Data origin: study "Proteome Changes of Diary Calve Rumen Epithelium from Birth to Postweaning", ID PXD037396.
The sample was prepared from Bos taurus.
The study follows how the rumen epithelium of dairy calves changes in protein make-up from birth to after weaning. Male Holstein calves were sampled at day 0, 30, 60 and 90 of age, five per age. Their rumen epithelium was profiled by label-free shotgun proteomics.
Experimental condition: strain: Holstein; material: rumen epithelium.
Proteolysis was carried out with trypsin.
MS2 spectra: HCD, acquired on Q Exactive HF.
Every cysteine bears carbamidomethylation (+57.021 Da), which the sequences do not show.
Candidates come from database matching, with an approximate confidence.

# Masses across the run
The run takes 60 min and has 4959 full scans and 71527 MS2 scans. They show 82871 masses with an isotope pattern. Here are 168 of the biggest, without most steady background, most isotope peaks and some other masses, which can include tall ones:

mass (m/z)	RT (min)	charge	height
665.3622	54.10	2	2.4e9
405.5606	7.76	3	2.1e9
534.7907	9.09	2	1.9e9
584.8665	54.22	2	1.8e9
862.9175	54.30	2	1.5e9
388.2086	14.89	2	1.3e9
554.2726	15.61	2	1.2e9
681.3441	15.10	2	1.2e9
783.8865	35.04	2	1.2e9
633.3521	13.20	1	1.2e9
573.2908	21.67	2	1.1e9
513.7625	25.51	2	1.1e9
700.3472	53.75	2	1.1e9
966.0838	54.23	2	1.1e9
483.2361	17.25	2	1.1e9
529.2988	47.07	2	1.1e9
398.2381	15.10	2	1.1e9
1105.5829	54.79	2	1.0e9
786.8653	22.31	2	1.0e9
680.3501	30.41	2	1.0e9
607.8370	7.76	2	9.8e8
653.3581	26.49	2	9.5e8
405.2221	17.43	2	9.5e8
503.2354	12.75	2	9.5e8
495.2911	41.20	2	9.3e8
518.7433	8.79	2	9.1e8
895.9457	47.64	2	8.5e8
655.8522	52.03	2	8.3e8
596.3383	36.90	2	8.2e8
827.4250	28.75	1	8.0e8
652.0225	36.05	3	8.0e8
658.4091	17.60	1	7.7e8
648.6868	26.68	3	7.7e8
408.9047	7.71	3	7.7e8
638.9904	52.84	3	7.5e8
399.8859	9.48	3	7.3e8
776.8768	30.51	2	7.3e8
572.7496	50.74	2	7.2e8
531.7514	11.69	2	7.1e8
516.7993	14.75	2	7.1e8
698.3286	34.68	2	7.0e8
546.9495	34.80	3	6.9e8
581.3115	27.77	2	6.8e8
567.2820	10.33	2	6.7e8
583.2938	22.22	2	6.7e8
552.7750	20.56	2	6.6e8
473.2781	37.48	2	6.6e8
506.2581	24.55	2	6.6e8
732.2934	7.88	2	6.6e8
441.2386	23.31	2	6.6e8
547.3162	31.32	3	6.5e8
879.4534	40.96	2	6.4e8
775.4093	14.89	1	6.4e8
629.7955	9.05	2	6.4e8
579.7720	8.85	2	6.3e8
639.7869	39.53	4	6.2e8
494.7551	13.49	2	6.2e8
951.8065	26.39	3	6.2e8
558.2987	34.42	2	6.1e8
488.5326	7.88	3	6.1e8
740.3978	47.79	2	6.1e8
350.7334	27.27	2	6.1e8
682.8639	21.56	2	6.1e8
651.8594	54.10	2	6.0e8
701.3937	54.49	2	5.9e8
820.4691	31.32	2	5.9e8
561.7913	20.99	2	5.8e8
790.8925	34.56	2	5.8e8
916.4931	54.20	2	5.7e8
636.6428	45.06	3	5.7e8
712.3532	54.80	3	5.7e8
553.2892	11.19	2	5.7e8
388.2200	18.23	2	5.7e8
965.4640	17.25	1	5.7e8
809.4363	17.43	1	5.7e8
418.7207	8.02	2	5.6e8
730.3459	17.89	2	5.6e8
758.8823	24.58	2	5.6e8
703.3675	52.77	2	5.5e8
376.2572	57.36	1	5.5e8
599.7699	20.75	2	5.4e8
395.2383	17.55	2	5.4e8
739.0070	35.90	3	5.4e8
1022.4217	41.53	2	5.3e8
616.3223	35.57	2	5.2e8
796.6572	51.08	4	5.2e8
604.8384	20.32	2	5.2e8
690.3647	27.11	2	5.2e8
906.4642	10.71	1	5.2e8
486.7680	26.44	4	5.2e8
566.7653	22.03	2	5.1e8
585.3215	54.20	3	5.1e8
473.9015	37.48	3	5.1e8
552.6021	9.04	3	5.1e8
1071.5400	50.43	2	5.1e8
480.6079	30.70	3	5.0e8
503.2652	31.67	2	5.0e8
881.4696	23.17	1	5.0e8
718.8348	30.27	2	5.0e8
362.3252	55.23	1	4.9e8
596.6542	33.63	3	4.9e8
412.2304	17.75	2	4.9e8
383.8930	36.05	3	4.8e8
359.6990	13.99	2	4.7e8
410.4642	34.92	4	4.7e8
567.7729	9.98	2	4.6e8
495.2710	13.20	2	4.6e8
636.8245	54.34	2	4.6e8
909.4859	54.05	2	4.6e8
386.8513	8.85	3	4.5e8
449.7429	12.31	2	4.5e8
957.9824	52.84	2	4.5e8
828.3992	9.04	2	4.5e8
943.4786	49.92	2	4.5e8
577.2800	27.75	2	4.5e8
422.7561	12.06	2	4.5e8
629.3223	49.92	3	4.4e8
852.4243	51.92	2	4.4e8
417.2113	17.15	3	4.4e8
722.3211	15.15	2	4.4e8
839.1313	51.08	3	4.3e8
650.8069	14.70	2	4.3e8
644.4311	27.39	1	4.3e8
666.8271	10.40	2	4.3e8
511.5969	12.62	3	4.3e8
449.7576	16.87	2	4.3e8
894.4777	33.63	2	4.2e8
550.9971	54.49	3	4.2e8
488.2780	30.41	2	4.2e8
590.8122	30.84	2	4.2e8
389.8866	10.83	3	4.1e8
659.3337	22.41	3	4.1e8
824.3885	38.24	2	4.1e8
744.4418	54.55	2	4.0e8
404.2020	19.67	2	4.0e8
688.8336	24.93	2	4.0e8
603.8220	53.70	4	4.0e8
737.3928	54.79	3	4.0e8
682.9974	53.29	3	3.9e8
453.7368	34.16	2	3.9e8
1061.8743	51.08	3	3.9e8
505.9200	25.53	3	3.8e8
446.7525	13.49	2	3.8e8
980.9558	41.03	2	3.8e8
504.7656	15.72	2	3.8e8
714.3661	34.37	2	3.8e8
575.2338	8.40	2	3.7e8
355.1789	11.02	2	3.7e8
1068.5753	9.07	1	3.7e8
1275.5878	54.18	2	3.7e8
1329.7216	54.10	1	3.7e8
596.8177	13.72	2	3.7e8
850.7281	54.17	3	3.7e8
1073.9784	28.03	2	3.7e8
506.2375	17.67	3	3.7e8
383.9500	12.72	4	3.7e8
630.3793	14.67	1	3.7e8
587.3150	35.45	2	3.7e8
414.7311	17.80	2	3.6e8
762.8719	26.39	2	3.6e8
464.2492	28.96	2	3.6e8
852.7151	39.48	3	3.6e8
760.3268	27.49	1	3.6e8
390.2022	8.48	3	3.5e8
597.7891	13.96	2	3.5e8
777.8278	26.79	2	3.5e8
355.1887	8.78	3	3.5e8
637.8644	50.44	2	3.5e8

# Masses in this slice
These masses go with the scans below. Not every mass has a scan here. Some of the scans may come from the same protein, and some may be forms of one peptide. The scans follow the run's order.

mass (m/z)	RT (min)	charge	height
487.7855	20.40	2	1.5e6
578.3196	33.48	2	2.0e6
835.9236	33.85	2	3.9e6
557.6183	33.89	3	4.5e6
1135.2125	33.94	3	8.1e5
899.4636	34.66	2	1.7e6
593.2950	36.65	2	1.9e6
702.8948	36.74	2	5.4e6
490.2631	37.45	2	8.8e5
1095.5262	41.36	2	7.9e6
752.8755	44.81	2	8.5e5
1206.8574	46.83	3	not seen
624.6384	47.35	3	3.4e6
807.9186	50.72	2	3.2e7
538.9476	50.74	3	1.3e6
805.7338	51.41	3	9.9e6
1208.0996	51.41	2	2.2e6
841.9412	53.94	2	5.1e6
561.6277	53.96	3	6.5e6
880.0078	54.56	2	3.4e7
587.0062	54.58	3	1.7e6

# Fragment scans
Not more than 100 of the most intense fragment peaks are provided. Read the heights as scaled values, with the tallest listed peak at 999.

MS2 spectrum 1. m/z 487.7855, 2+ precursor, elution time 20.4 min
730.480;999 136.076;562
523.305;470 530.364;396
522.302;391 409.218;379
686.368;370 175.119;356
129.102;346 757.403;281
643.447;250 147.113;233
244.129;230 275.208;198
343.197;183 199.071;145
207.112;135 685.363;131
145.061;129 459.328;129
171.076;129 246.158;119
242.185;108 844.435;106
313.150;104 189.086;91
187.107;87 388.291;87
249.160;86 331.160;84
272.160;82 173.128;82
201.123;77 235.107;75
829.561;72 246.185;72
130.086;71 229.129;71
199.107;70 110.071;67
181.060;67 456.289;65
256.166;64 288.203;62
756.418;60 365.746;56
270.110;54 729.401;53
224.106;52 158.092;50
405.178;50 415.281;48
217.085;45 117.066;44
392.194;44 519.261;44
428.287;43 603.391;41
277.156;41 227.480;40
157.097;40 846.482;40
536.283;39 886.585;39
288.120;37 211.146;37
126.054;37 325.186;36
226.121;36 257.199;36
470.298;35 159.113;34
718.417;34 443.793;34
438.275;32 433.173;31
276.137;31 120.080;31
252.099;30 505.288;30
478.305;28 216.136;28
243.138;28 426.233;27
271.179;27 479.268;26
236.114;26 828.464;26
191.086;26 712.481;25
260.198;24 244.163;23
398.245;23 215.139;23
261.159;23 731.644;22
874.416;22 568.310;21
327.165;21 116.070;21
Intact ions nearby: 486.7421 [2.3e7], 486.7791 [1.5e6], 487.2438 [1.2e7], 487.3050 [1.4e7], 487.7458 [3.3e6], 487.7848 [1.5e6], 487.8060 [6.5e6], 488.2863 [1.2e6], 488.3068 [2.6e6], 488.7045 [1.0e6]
Labelled peaks: [(147.113, "y1"), (261.159, "y2"), (392.194, "y3"), (505.288, "y4"), (846.482, "y7"), (470.298, "b4"), (828.464, "b7"), (129.102, "y1-H2O"), (130.086, "y1-NH3"), (244.129, "y2-NH3"), (729.401, "y6-H2O"), (211.146, "b2-NH3"), (479.268, "precursor-NH3 2+")]
Best hit: KVLELMNK
P(correct): 55%
Lower-ranked matches: KQDFPLVK (confidence 15%)
More than one peptide fits the precursor and some of the fragments.
From: Nuclear pore complex protein Nup93 (NUP93, A5PJZ5), if the peptide is right

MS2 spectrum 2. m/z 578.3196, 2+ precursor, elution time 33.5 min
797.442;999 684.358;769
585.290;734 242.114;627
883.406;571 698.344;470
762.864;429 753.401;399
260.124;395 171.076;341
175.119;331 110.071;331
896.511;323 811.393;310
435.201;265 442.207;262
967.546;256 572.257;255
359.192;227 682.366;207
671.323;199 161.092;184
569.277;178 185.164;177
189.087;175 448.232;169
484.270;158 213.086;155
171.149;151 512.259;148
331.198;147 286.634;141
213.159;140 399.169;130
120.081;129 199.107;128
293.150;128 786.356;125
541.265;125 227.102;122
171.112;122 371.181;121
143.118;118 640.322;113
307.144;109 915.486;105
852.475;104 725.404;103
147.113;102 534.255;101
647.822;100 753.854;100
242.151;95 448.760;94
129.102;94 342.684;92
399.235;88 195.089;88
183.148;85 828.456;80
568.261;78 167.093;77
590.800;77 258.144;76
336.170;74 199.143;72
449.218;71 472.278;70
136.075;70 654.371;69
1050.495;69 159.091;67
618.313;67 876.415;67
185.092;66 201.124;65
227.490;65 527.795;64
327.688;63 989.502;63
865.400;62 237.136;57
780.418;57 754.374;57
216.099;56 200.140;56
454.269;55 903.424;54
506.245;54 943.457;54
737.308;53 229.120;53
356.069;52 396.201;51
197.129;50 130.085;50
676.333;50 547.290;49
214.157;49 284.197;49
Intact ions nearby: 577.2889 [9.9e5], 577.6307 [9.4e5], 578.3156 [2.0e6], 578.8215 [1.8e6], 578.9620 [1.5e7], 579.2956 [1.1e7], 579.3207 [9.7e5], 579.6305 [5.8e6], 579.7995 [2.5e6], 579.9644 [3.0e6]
Labelled peaks: [(175.119, "y1"), (448.232, "y3"), (585.290, "y4"), (684.358, "y5"), (342.684, "y5 2+"), (797.442, "y6"), (896.511, "y7"), (448.760, "y7 2+"), (967.546, "y8"), (527.795, "y9 2+"), (189.087, "b2"), (260.124, "b3"), (359.192, "b4"), (472.278, "b5"), (568.261, "y4-NH3"), (780.418, "y6-NH3"), (171.076, "b2-H2O"), (242.114, "b3-H2O"), (454.269, "b5-H2O"), (161.092, "a2"), (331.198, "a4"), (143.118, "int(AV-CO)"), (171.112, "int(AV)"), (185.164, "int(VL-CO)"), (213.159, "int(VL)"), (237.136, "int(VH)"), (258.144, "int(SAV)"), (284.197, "int(AVL)"), (110.071, "Imm-H")]
Best hit: TSAVLVHCLR
P(correct): 99%
Lower-ranked matches: nothing close
From: Carboxylic ester hydrolase (BREH1, F6RL89)

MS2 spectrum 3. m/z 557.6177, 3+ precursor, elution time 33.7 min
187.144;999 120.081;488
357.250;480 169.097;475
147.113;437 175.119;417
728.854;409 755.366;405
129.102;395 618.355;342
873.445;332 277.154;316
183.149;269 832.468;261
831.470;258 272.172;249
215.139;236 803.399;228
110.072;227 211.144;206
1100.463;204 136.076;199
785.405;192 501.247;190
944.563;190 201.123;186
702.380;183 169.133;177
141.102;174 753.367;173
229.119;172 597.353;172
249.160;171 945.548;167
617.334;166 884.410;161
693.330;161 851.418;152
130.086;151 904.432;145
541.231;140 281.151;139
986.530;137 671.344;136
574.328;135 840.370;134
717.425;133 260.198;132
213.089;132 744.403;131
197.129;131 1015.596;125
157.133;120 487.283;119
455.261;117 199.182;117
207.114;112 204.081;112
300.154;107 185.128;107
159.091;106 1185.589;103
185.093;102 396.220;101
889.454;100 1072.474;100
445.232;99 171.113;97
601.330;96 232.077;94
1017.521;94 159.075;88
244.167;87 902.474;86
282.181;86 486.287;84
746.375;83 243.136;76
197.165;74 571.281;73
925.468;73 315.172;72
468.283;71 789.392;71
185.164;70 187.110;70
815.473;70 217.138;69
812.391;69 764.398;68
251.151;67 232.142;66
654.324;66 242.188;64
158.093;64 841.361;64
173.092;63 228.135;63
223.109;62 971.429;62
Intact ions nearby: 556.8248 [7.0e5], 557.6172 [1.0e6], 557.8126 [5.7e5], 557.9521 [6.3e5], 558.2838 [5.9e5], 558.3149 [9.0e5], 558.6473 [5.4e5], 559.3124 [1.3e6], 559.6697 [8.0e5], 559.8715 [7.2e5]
Labelled peaks: [(147.113, "y1"), (260.198, "y2"), (357.250, "y3"), (486.287, "y4"), (617.334, "y5"), (746.375, "y6"), (803.399, "y7"), (1185.589, "y11"), (671.344, "y12 2+"), (728.854, "y13 2+"), (785.405, "y14 2+"), (215.139, "b2"), (755.366, "b7"), (925.468, "b9"), (129.102, "y1-H2O"), (130.086, "y1-NH3"), (242.188, "y2-H2O"), (468.283, "y4-H2O"), (197.129, "b2-H2O"), (851.418, "b8-NH3"), (187.144, "a2"), (300.154, "int(LGE)")]
Best hit: TLDRPGDLGEMEPLK
P(correct): 99%
Lower-ranked matches: nothing close
From: Catenin delta 1 (CTNND1, A0ABI0NUK1)

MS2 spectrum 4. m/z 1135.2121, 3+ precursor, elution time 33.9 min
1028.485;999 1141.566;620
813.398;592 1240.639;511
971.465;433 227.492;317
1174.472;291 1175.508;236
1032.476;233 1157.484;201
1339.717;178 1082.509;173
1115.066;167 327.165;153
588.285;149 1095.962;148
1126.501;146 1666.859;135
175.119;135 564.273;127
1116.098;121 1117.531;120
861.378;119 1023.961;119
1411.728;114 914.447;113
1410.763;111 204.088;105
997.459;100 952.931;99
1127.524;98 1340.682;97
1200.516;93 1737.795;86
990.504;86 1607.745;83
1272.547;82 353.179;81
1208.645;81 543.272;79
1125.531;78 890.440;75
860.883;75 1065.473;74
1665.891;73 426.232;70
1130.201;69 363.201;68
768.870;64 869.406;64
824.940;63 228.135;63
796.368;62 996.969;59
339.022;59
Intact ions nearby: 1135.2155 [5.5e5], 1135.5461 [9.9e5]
Labelled peaks: [(175.119, "y1"), (588.285, "y6"), (813.398, "y8"), (914.447, "y9"), (971.465, "y10"), (1028.485, "y11"), (1141.566, "y12"), (1240.639, "y13"), (1339.717, "y14"), (1410.763, "y15"), (1665.891, "y18"), (1115.066, "y24 2+"), (1174.472, "b10"), (1737.795, "b16"), (1032.476, "b20 2+"), (796.368, "y8-NH3"), (824.940, "y18-NH3 2+"), (1157.484, "b10-NH3"), (860.883, "b16-NH3 2+"), (952.931, "b18-NH3 2+"), (1023.961, "b20-NH3 2+"), (228.135, "int(LGG)"), (327.165, "int(TPQ)"), (353.179, "int(PPAS)"), (363.201, "int(PPPA)"), (426.232, "int(PSAAV)"), (861.378, "b16-NH3 2+ isotope")]
Best hit: QFSHLGSQECPPPASNPSAAVVLGGTPQGGGNQR at M+1
P(correct): 85%
Lower-ranked matches: nothing close
From: Zinc finger CCCH-type containing, antiviral 1 (ZC3HAV1, E1BCF8)

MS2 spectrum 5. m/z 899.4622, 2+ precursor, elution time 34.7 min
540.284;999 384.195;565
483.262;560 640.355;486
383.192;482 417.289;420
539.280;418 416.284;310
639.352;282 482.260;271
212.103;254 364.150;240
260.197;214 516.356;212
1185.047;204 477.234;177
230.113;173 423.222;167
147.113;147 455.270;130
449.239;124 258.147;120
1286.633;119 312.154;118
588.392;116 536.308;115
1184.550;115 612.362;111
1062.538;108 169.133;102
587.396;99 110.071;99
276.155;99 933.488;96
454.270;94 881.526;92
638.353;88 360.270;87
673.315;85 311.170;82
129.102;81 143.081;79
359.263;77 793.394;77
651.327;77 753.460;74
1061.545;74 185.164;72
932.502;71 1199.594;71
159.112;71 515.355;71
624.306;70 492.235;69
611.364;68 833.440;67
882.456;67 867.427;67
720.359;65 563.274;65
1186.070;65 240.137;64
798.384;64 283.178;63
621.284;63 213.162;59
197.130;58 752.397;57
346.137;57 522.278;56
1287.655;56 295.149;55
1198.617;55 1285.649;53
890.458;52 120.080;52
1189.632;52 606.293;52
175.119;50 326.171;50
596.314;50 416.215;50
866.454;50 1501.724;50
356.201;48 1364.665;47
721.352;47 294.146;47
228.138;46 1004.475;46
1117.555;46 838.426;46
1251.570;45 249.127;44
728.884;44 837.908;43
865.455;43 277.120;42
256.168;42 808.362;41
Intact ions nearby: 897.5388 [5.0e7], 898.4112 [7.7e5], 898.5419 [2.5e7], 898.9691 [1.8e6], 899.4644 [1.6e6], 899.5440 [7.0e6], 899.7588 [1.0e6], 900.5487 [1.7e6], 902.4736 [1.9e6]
Labelled peaks: [(175.119, "y1"), (621.284, "y6"), (720.359, "y7"), (833.440, "y8"), (932.502, "y9"), (1061.545, "y10"), (1198.617, "y11"), (1285.649, "y12"), (213.162, "b2"), (865.455, "b8"), (522.278, "y10-H2O 2+"), (185.164, "a2"), (890.458, "precursor-NH3 2+"), (110.071, "Imm-H"), (866.454, "b8 isotope")]
Best hit: LVEGLSHEVIVSAACGR at M+1
P(correct): 85%
Lower-ranked matches: nothing close
From: Protein RCC2 (RCC2, A6QL85)

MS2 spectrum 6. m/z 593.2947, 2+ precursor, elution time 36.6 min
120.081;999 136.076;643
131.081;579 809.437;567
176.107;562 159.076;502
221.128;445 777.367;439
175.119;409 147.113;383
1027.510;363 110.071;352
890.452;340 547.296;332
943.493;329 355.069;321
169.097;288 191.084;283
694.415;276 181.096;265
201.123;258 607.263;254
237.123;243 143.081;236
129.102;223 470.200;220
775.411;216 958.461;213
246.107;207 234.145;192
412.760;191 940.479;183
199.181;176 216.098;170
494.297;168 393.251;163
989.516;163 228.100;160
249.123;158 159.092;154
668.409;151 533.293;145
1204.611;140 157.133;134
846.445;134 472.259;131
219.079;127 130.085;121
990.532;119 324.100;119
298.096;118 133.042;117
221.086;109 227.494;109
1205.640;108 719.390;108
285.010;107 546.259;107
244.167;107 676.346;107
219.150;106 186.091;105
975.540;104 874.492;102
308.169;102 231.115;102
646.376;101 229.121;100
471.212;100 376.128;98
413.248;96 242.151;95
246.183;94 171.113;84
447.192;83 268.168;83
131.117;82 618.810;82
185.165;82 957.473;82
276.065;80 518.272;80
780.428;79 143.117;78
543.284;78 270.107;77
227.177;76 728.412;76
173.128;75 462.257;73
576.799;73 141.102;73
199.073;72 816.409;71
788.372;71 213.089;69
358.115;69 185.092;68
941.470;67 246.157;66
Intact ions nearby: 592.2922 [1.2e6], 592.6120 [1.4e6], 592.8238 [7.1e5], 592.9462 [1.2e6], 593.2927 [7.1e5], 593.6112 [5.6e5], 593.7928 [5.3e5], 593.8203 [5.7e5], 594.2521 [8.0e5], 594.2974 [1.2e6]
Labelled peaks: [(147.113, "y1"), (246.183, "y2"), (393.251, "y3"), (494.297, "y4"), (694.415, "y6"), (809.437, "y7"), (940.479, "y8"), (1027.510, "y9"), (159.076, "b2"), (246.107, "b3"), (129.102, "y1-H2O"), (130.085, "y1-NH3"), (228.100, "b3-H2O"), (131.081, "a2"), (447.192, "int(MDSL)"), (120.081, "Imm-F")]
Best hit: SASMDSLTFVK
P(correct): 99%
Lower-ranked matches: nothing close
From: Carnitine O-acetyltransferase (CRAT, Q08DN5)

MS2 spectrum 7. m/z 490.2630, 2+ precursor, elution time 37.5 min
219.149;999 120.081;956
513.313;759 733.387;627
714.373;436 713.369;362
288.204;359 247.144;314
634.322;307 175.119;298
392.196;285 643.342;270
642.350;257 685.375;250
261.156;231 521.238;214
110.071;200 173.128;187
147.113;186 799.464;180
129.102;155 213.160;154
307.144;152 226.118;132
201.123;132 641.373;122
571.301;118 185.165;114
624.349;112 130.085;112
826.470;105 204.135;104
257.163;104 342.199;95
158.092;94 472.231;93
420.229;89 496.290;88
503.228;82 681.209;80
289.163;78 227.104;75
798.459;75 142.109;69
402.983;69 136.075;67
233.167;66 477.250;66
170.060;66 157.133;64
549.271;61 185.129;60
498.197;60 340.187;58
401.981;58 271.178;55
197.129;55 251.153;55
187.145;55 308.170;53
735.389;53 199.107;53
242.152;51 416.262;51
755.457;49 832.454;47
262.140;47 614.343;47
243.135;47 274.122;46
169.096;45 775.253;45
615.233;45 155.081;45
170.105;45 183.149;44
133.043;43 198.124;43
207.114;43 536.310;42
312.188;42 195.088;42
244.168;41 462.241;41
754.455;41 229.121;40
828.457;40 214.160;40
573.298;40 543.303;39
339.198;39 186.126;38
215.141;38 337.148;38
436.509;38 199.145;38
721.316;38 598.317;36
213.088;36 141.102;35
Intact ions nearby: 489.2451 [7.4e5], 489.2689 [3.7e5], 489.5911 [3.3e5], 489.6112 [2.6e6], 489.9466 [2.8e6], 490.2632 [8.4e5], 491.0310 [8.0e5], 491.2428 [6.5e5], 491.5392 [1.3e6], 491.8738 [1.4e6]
Labelled peaks: [(147.113, "y1"), (204.135, "y2"), (261.156, "y3"), (392.196, "y4"), (521.238, "y5"), (634.322, "y6"), (733.387, "y7"), (832.454, "y8"), (247.144, "b2"), (129.102, "y1-H2O"), (130.085, "y1-NH3"), (503.228, "y5-H2O"), (219.149, "a2"), (342.199, "int(VLE)"), (120.081, "Imm-F")]
Best hit: FVVLEMGGK
P(correct): 90%
Lower-ranked matches: nothing close
From: Zinc finger CCCH-type containing, antiviral 1 (ZC3HAV1, E1BCF8)

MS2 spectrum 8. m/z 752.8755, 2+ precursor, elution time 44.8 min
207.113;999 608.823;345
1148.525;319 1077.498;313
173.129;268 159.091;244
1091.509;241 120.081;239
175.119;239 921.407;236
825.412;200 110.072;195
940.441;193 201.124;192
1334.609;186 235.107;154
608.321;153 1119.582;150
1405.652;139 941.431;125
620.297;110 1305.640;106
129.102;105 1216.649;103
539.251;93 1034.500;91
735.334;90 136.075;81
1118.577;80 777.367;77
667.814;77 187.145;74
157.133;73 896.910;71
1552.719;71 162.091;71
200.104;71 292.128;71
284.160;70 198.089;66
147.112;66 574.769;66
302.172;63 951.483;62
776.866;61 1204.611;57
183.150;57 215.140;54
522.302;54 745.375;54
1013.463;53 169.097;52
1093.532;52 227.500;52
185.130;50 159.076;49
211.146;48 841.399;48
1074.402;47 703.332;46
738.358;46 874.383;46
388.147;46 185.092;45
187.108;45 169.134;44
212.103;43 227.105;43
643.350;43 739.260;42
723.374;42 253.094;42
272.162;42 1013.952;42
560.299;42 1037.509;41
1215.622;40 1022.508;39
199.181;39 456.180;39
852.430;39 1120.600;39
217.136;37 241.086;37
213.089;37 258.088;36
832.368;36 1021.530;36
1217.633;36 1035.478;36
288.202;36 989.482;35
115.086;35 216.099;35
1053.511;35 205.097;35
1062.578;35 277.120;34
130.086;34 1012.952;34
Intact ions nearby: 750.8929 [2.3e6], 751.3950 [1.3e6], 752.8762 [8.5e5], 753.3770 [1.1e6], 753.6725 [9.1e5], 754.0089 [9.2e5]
Labelled peaks: none made
Best hit: none found
Part of the spectrum fits: SFGSAQEFAWAHDSSEYAIR (3+), giving y1 175.119, b2 235.107, y2 288.202, b3 292.128, y4 522.302, y7 825.412, y8 940.441, y9 1077.498, y11 1334.609, y12 1405.652, y13 1552.719

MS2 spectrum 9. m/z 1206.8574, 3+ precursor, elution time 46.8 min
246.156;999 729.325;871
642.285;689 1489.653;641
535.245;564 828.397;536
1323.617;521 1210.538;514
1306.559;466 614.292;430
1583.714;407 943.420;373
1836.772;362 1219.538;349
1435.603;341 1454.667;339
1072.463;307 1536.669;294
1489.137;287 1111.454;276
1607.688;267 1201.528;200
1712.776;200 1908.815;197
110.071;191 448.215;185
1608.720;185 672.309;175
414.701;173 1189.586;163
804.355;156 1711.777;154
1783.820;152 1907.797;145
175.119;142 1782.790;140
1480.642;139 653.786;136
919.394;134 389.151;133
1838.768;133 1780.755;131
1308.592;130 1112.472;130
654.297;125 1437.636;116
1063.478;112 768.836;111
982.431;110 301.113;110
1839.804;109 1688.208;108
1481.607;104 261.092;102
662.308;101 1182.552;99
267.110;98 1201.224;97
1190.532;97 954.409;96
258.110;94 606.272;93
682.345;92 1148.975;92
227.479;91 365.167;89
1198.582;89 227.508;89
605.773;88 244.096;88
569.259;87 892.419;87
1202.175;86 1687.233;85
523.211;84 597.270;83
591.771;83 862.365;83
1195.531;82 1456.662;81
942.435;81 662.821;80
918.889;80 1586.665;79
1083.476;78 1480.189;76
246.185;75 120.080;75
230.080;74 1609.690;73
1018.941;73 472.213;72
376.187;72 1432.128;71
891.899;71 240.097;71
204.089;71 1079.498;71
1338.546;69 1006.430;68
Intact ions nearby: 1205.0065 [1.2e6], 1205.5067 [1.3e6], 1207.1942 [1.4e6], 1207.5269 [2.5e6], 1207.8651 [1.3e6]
Labelled peaks: [(175.119, "y1"), (246.156, "y2"), (448.215, "y4"), (535.245, "y5"), (672.309, "y6"), (729.325, "y7"), (365.167, "y7 2+"), (828.397, "y8"), (414.701, "y8 2+"), (943.420, "y9"), (472.213, "y9 2+"), (1072.463, "y10"), (1219.538, "y11"), (1306.559, "y12"), (653.786, "y12 2+"), (1435.603, "y13"), (1536.669, "y14"), (768.836, "y14 2+"), (1607.688, "y15"), (804.355, "y15 2+"), (1836.772, "y18"), (918.889, "y18 2+"), (1907.797, "y19"), (954.409, "y19 2+"), (1489.137, "y29 2+"), (376.187, "b3"), (642.285, "b5"), (982.431, "b9"), (1111.454, "b10"), (1210.538, "b11"), (605.773, "b11 2+"), (1323.617, "b12"), (662.308, "b12 2+"), (1454.667, "b13"), (1583.714, "b14"), (1711.777, "b15"), (1782.790, "b16"), (891.899, "b16 2+"), (1839.804, "b17"), (1006.430, "b19 2+"), (1687.233, "b32 2+"), (654.297, "y6-H2O"), (1201.528, "y11-H2O"), (1432.128, "y28-NH3 2+"), (1480.642, "y29-NH3 2+"), (1083.476, "b21-H2O 2+"), (614.292, "a5"), (240.097, "int(EQ-H2O)"), (258.110, "int(EQ)"), (261.092, "int(ME)"), (267.110, "int(EH)"), (301.113, "int(AGGD)"), (389.151, "int(MEQ)"), (569.259, "int(PGGEEV)"), (110.071, "Imm-H"), (120.080, "Imm-F"), (606.272, "b11 2+ isotope"), (919.394, "y18 2+ isotope"), (1712.776, "b15 isotope"), (1908.815, "y19 isotope")]
Best hit: FLDEHPGGEEVLMEQAGGDATESFEDVGHSSDAR
P(correct): 99%
Lower-ranked matches: nothing close
From: Cytochrome b5 type B (CYB5B, A0ABI0P008)

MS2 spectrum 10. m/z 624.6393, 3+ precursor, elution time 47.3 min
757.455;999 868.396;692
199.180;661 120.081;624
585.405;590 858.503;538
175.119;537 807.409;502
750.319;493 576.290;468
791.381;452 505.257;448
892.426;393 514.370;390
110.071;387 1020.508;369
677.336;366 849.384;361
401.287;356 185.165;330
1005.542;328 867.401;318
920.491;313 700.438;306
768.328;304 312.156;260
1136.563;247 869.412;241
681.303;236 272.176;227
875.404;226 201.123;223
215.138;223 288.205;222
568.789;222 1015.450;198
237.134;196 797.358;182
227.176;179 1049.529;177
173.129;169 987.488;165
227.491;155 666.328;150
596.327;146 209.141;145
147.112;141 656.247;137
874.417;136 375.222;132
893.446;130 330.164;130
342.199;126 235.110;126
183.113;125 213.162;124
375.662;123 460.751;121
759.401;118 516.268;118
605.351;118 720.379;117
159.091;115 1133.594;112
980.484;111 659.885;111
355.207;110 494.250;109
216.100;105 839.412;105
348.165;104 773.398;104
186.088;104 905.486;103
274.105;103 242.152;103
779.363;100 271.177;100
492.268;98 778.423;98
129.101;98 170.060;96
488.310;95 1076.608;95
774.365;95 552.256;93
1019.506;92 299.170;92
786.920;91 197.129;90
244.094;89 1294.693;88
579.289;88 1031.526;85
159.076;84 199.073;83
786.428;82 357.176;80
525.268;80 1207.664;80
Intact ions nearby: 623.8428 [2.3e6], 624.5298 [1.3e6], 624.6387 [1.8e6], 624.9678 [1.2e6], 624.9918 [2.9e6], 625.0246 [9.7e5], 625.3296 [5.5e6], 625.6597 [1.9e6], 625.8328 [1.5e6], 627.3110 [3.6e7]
Labelled peaks: [(175.119, "y1"), (288.205, "y2"), (505.257, "y4"), (576.290, "y5"), (677.336, "y6"), (791.381, "y7"), (892.426, "y8"), (237.134, "b2"), (552.256, "b4"), (681.303, "b5"), (768.328, "b6"), (867.401, "b7"), (980.484, "b8"), (271.177, "y2-NH3"), (330.164, "y6-H2O 2+"), (774.365, "y7-NH3"), (874.417, "y8-H2O"), (875.404, "y8-NH3"), (987.488, "y9-H2O"), (494.250, "y9-H2O 2+"), (348.165, "b3-H2O"), (750.319, "b6-H2O"), (375.662, "b6-H2O 2+"), (849.384, "b7-H2O"), (209.141, "a2"), (110.071, "Imm-H"), (159.091, "Imm-W")]
Best hit: HVEWESVLTNTAGCLR
P(correct): 99%
Lower-ranked matches: nothing close
From: Catenin delta 1 (CTNND1, A0ABI0NUK1)

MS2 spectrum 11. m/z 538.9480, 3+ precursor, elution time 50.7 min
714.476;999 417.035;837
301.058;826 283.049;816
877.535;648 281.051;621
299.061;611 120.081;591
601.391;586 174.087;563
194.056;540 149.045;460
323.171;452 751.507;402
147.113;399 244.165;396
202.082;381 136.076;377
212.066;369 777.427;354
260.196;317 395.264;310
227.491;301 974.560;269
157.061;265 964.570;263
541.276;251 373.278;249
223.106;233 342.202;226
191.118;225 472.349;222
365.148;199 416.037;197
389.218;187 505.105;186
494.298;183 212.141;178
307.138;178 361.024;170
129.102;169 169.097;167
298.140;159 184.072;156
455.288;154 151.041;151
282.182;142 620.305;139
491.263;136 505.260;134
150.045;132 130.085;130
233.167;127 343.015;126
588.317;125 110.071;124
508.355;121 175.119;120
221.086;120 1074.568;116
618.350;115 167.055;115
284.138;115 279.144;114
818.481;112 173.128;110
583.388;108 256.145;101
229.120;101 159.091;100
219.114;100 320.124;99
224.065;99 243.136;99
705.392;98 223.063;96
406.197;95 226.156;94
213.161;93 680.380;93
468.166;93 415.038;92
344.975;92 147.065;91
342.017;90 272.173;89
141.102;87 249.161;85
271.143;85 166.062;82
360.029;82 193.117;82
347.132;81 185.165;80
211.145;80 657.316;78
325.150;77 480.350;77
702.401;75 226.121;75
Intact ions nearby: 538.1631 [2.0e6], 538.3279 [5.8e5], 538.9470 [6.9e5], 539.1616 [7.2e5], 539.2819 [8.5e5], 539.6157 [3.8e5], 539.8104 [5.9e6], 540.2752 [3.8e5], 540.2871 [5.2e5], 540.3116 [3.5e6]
Labelled peaks: [(147.113, "y1"), (494.298, "y4"), (680.380, "y5"), (777.427, "y6"), (389.218, "y6 2+"), (1074.568, "y9"), (219.114, "b2"), (541.276, "b5"), (129.102, "y1-H2O"), (130.085, "y1-NH3"), (191.118, "a2"), (120.081, "Imm-F"), (159.091, "Imm-W")]
Best hit: FAPPQPAEPWTFVK
P(correct): 90%
Lower-ranked matches: nothing close
From: Carboxylic ester hydrolase (BREH1, F6RL89)
Apparently also in the isolation window: NSYLEVLLK (2+), giving b2 202.082, y2 260.196, b3 365.148, y3 373.278, y4 472.349, y5 601.391, y6 714.476, y7 877.535, y8 964.570

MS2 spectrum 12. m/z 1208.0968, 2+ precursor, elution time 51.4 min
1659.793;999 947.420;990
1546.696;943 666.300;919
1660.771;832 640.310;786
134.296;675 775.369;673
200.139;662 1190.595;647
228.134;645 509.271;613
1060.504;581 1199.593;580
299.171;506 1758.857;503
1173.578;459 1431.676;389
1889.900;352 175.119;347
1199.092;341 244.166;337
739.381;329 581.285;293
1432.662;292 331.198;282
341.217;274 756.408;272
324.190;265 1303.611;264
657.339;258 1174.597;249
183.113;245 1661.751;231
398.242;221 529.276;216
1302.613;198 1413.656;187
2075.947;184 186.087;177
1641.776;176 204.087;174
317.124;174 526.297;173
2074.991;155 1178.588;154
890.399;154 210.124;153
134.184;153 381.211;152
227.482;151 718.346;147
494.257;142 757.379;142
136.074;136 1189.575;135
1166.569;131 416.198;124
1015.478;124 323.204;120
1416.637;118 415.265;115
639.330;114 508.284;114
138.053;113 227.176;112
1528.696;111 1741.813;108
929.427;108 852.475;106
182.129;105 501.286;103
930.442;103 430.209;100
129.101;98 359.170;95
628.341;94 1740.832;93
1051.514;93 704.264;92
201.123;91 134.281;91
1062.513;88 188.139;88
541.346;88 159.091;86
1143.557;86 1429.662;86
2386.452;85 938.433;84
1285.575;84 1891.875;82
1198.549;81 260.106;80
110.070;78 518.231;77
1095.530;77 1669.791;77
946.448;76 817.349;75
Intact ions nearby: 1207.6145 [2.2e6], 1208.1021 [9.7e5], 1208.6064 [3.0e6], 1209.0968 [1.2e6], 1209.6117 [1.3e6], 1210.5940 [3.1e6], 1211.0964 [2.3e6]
Labelled peaks: [(244.166, "y2"), (331.198, "y3"), (494.257, "y4"), (581.285, "y5"), (718.346, "y6"), (775.369, "y7"), (890.399, "y8"), (947.420, "y9"), (1060.504, "y10"), (1173.578, "y11"), (1302.613, "y12"), (1431.676, "y13"), (1546.696, "y14"), (1659.793, "y15"), (1758.857, "y16"), (1889.900, "y17"), (2074.991, "y19"), (228.134, "b2"), (341.217, "b3"), (398.242, "b4"), (526.297, "b5"), (657.339, "b6"), (756.408, "b7"), (129.101, "y1-H2O"), (929.427, "y9-H2O"), (1413.656, "y13-H2O"), (1528.696, "y14-H2O"), (1641.776, "y15-H2O"), (1740.832, "y16-H2O"), (1741.813, "y16-NH3"), (210.124, "b2-H2O"), (323.204, "b3-H2O"), (324.190, "b3-NH3"), (381.211, "b4-NH3"), (508.284, "b5-H2O"), (509.271, "b5-NH3"), (639.330, "b6-H2O"), (640.310, "b6-NH3"), (739.381, "b7-NH3"), (852.475, "b8-NH3"), (1095.530, "b10-H2O"), (200.139, "a2"), (1199.092, "precursor-H2O 2+"), (1199.593, "precursor-NH3 2+"), (186.087, "int(GQ)"), (227.176, "int(LL)"), (260.106, "int(QM)"), (299.171, "int(LGQ)"), (416.198, "int(GQMV)"), (430.209, "int(LGQM)"), (110.070, "Imm-H"), (136.074, "Imm-Y"), (1303.611, "y12 isotope")]
Best hit: QVLGQMVIDEELLGDGHSYSPK
P(correct): 99%
Lower-ranked matches: nothing close
From: Proteasome subunit beta type-4 (PSMB4, Q3T108)

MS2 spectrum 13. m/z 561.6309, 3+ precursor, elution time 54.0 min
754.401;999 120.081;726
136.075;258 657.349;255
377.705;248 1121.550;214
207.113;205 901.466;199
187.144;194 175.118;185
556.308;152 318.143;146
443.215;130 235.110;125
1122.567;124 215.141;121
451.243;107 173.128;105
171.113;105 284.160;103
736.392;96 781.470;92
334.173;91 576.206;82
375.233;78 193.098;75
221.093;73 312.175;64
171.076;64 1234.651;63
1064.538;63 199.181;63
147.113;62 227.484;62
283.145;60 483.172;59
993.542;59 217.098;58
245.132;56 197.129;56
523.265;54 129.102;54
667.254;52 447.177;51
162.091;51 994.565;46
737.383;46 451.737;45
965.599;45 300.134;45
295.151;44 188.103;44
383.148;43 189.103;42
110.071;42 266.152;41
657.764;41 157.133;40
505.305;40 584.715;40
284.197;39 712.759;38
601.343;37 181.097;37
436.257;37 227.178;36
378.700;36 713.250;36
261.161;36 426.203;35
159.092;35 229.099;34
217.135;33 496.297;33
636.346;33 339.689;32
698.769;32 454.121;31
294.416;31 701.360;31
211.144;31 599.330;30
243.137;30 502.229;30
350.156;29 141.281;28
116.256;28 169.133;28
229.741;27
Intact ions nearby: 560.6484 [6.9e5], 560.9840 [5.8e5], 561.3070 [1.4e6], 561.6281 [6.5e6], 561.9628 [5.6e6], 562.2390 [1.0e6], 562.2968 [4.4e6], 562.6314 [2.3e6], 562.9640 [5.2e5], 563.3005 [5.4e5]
Labelled peaks: [(175.118, "y1"), (312.175, "y2"), (443.215, "y3"), (556.308, "y4"), (657.349, "y5"), (754.401, "y6"), (377.705, "y6 2+"), (901.466, "y7"), (451.243, "y7 2+"), (1064.538, "y8"), (1121.550, "y9"), (1234.651, "y10"), (235.110, "b2"), (295.151, "y2-NH3"), (736.392, "y6-H2O"), (737.383, "y6-NH3"), (217.098, "b2-H2O"), (318.143, "b3-H2O"), (601.343, "b6-H2O"), (207.113, "a2"), (171.113, "int(LG)"), (193.098, "int(GY-CO)"), (217.135, "int(IM-CO)"), (221.093, "int(GY)"), (245.132, "int(IM)"), (284.197, "int(LLG)"), (334.173, "int(LGY)"), (110.071, "Imm-H"), (120.081, "Imm-F"), (136.075, "Imm-Y")]
Best hit: FSTLLGYFPTIMHR
P(correct): 99%
Lower-ranked matches: nothing close
From: NADH-ubiquinone oxidoreductase chain 5 (MT-ND5, P03920)

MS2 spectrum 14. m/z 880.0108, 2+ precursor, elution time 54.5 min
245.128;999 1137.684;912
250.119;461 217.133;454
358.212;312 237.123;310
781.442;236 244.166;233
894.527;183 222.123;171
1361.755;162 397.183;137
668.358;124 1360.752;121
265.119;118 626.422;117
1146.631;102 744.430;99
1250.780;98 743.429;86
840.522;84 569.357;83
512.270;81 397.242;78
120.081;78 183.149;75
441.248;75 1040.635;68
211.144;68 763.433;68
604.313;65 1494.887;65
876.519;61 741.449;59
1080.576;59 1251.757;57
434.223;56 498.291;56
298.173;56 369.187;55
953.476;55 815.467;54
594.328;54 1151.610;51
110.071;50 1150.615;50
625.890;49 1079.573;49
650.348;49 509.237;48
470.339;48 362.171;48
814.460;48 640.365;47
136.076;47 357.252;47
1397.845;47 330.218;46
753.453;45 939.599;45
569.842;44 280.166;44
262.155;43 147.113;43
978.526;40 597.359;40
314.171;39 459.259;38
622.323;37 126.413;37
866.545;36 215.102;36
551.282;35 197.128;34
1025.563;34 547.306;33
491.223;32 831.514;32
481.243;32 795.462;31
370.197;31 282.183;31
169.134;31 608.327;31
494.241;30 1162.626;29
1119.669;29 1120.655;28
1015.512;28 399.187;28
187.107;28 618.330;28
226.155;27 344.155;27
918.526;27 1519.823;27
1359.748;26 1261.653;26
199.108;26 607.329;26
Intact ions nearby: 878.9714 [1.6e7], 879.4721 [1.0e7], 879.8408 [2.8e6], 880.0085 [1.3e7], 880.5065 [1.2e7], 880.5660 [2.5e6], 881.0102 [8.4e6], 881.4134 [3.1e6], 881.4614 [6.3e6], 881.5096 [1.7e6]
Labelled peaks: [(147.113, "y1"), (244.166, "y2"), (357.252, "y3"), (470.339, "y4"), (626.422, "y6"), (741.449, "y7"), (840.522, "y8"), (939.599, "y9"), (1040.635, "y10"), (1137.684, "y11"), (569.357, "y11 2+"), (1250.780, "y12"), (625.890, "y12 2+"), (1397.845, "y13"), (1494.887, "y14"), (265.119, "b2"), (362.171, "b3"), (509.237, "b4"), (622.323, "b5"), (226.155, "y2-H2O"), (1119.669, "y11-H2O"), (1120.655, "y11-NH3"), (344.155, "b3-H2O"), (491.223, "b4-H2O"), (604.313, "b5-H2O"), (237.123, "a2"), (481.243, "a4"), (594.328, "a5"), (314.171, "int(VVD)"), (358.212, "int(PFL)"), (397.242, "int(PTVV)"), (459.259, "int(FLPT)"), (512.270, "int(PTVVD)"), (120.081, "Imm-F"), (136.076, "Imm-Y")]
Best hit: TYPFLPTVVDGVLLPK
P(correct): 99%
Lower-ranked matches: nothing close
From: Carboxylic ester hydrolase (BREH1, F6RL89)

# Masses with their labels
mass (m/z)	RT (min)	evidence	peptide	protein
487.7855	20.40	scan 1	KVLELMNK (uncertain)	NUP93, if the peptide is right
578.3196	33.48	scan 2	TSAVLVHCLR	BREH1
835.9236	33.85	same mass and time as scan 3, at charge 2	TLDRPGDLGEMEPLK	CTNND1
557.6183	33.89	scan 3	TLDRPGDLGEMEPLK	CTNND1
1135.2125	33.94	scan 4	QFSHLGSQECPPPASNPSAAVVLGGTPQGGGNQR at M+1	ZC3HAV1
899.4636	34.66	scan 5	LVEGLSHEVIVSAACGR at M+1	RCC2
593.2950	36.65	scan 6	SASMDSLTFVK	CRAT
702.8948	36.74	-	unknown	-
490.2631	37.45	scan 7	FVVLEMGGK	ZC3HAV1
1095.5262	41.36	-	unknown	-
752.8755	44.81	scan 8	unknown	-
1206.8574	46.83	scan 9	FLDEHPGGEEVLMEQAGGDATESFEDVGHSSDAR	CYB5B
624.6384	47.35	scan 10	HVEWESVLTNTAGCLR	CTNND1
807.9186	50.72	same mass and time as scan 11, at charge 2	FAPPQPAEPWTFVK	BREH1
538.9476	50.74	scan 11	FAPPQPAEPWTFVK	BREH1
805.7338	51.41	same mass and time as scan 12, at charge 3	QVLGQMVIDEELLGDGHSYSPK	PSMB4
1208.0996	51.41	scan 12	QVLGQMVIDEELLGDGHSYSPK	PSMB4
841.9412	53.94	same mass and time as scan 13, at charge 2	FSTLLGYFPTIMHR	MT-ND5
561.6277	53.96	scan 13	FSTLLGYFPTIMHR	MT-ND5
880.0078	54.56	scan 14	TYPFLPTVVDGVLLPK	BREH1
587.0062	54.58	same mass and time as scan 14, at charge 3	TYPFLPTVVDGVLLPK	BREH1

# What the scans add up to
- Scans 2, 11 and 14: 3 peptides of Carboxylic ester hydrolase (BREH1, F6RL89). These scans cover residues 66-79, 278-287 and 315-330 of its 567 residues.
- Scans 3 and 10: 2 peptides of Catenin delta 1 (CTNND1, A0ABI0NUK1). These scans cover residues 520-535 and 910-924 of its 983 residues.
- Scans 4 and 7: 2 peptides of Zinc finger CCCH-type containing, antiviral 1 (ZC3HAV1, E1BCF8). These scans cover residues 49-57 and 294-327 of its 896 residues.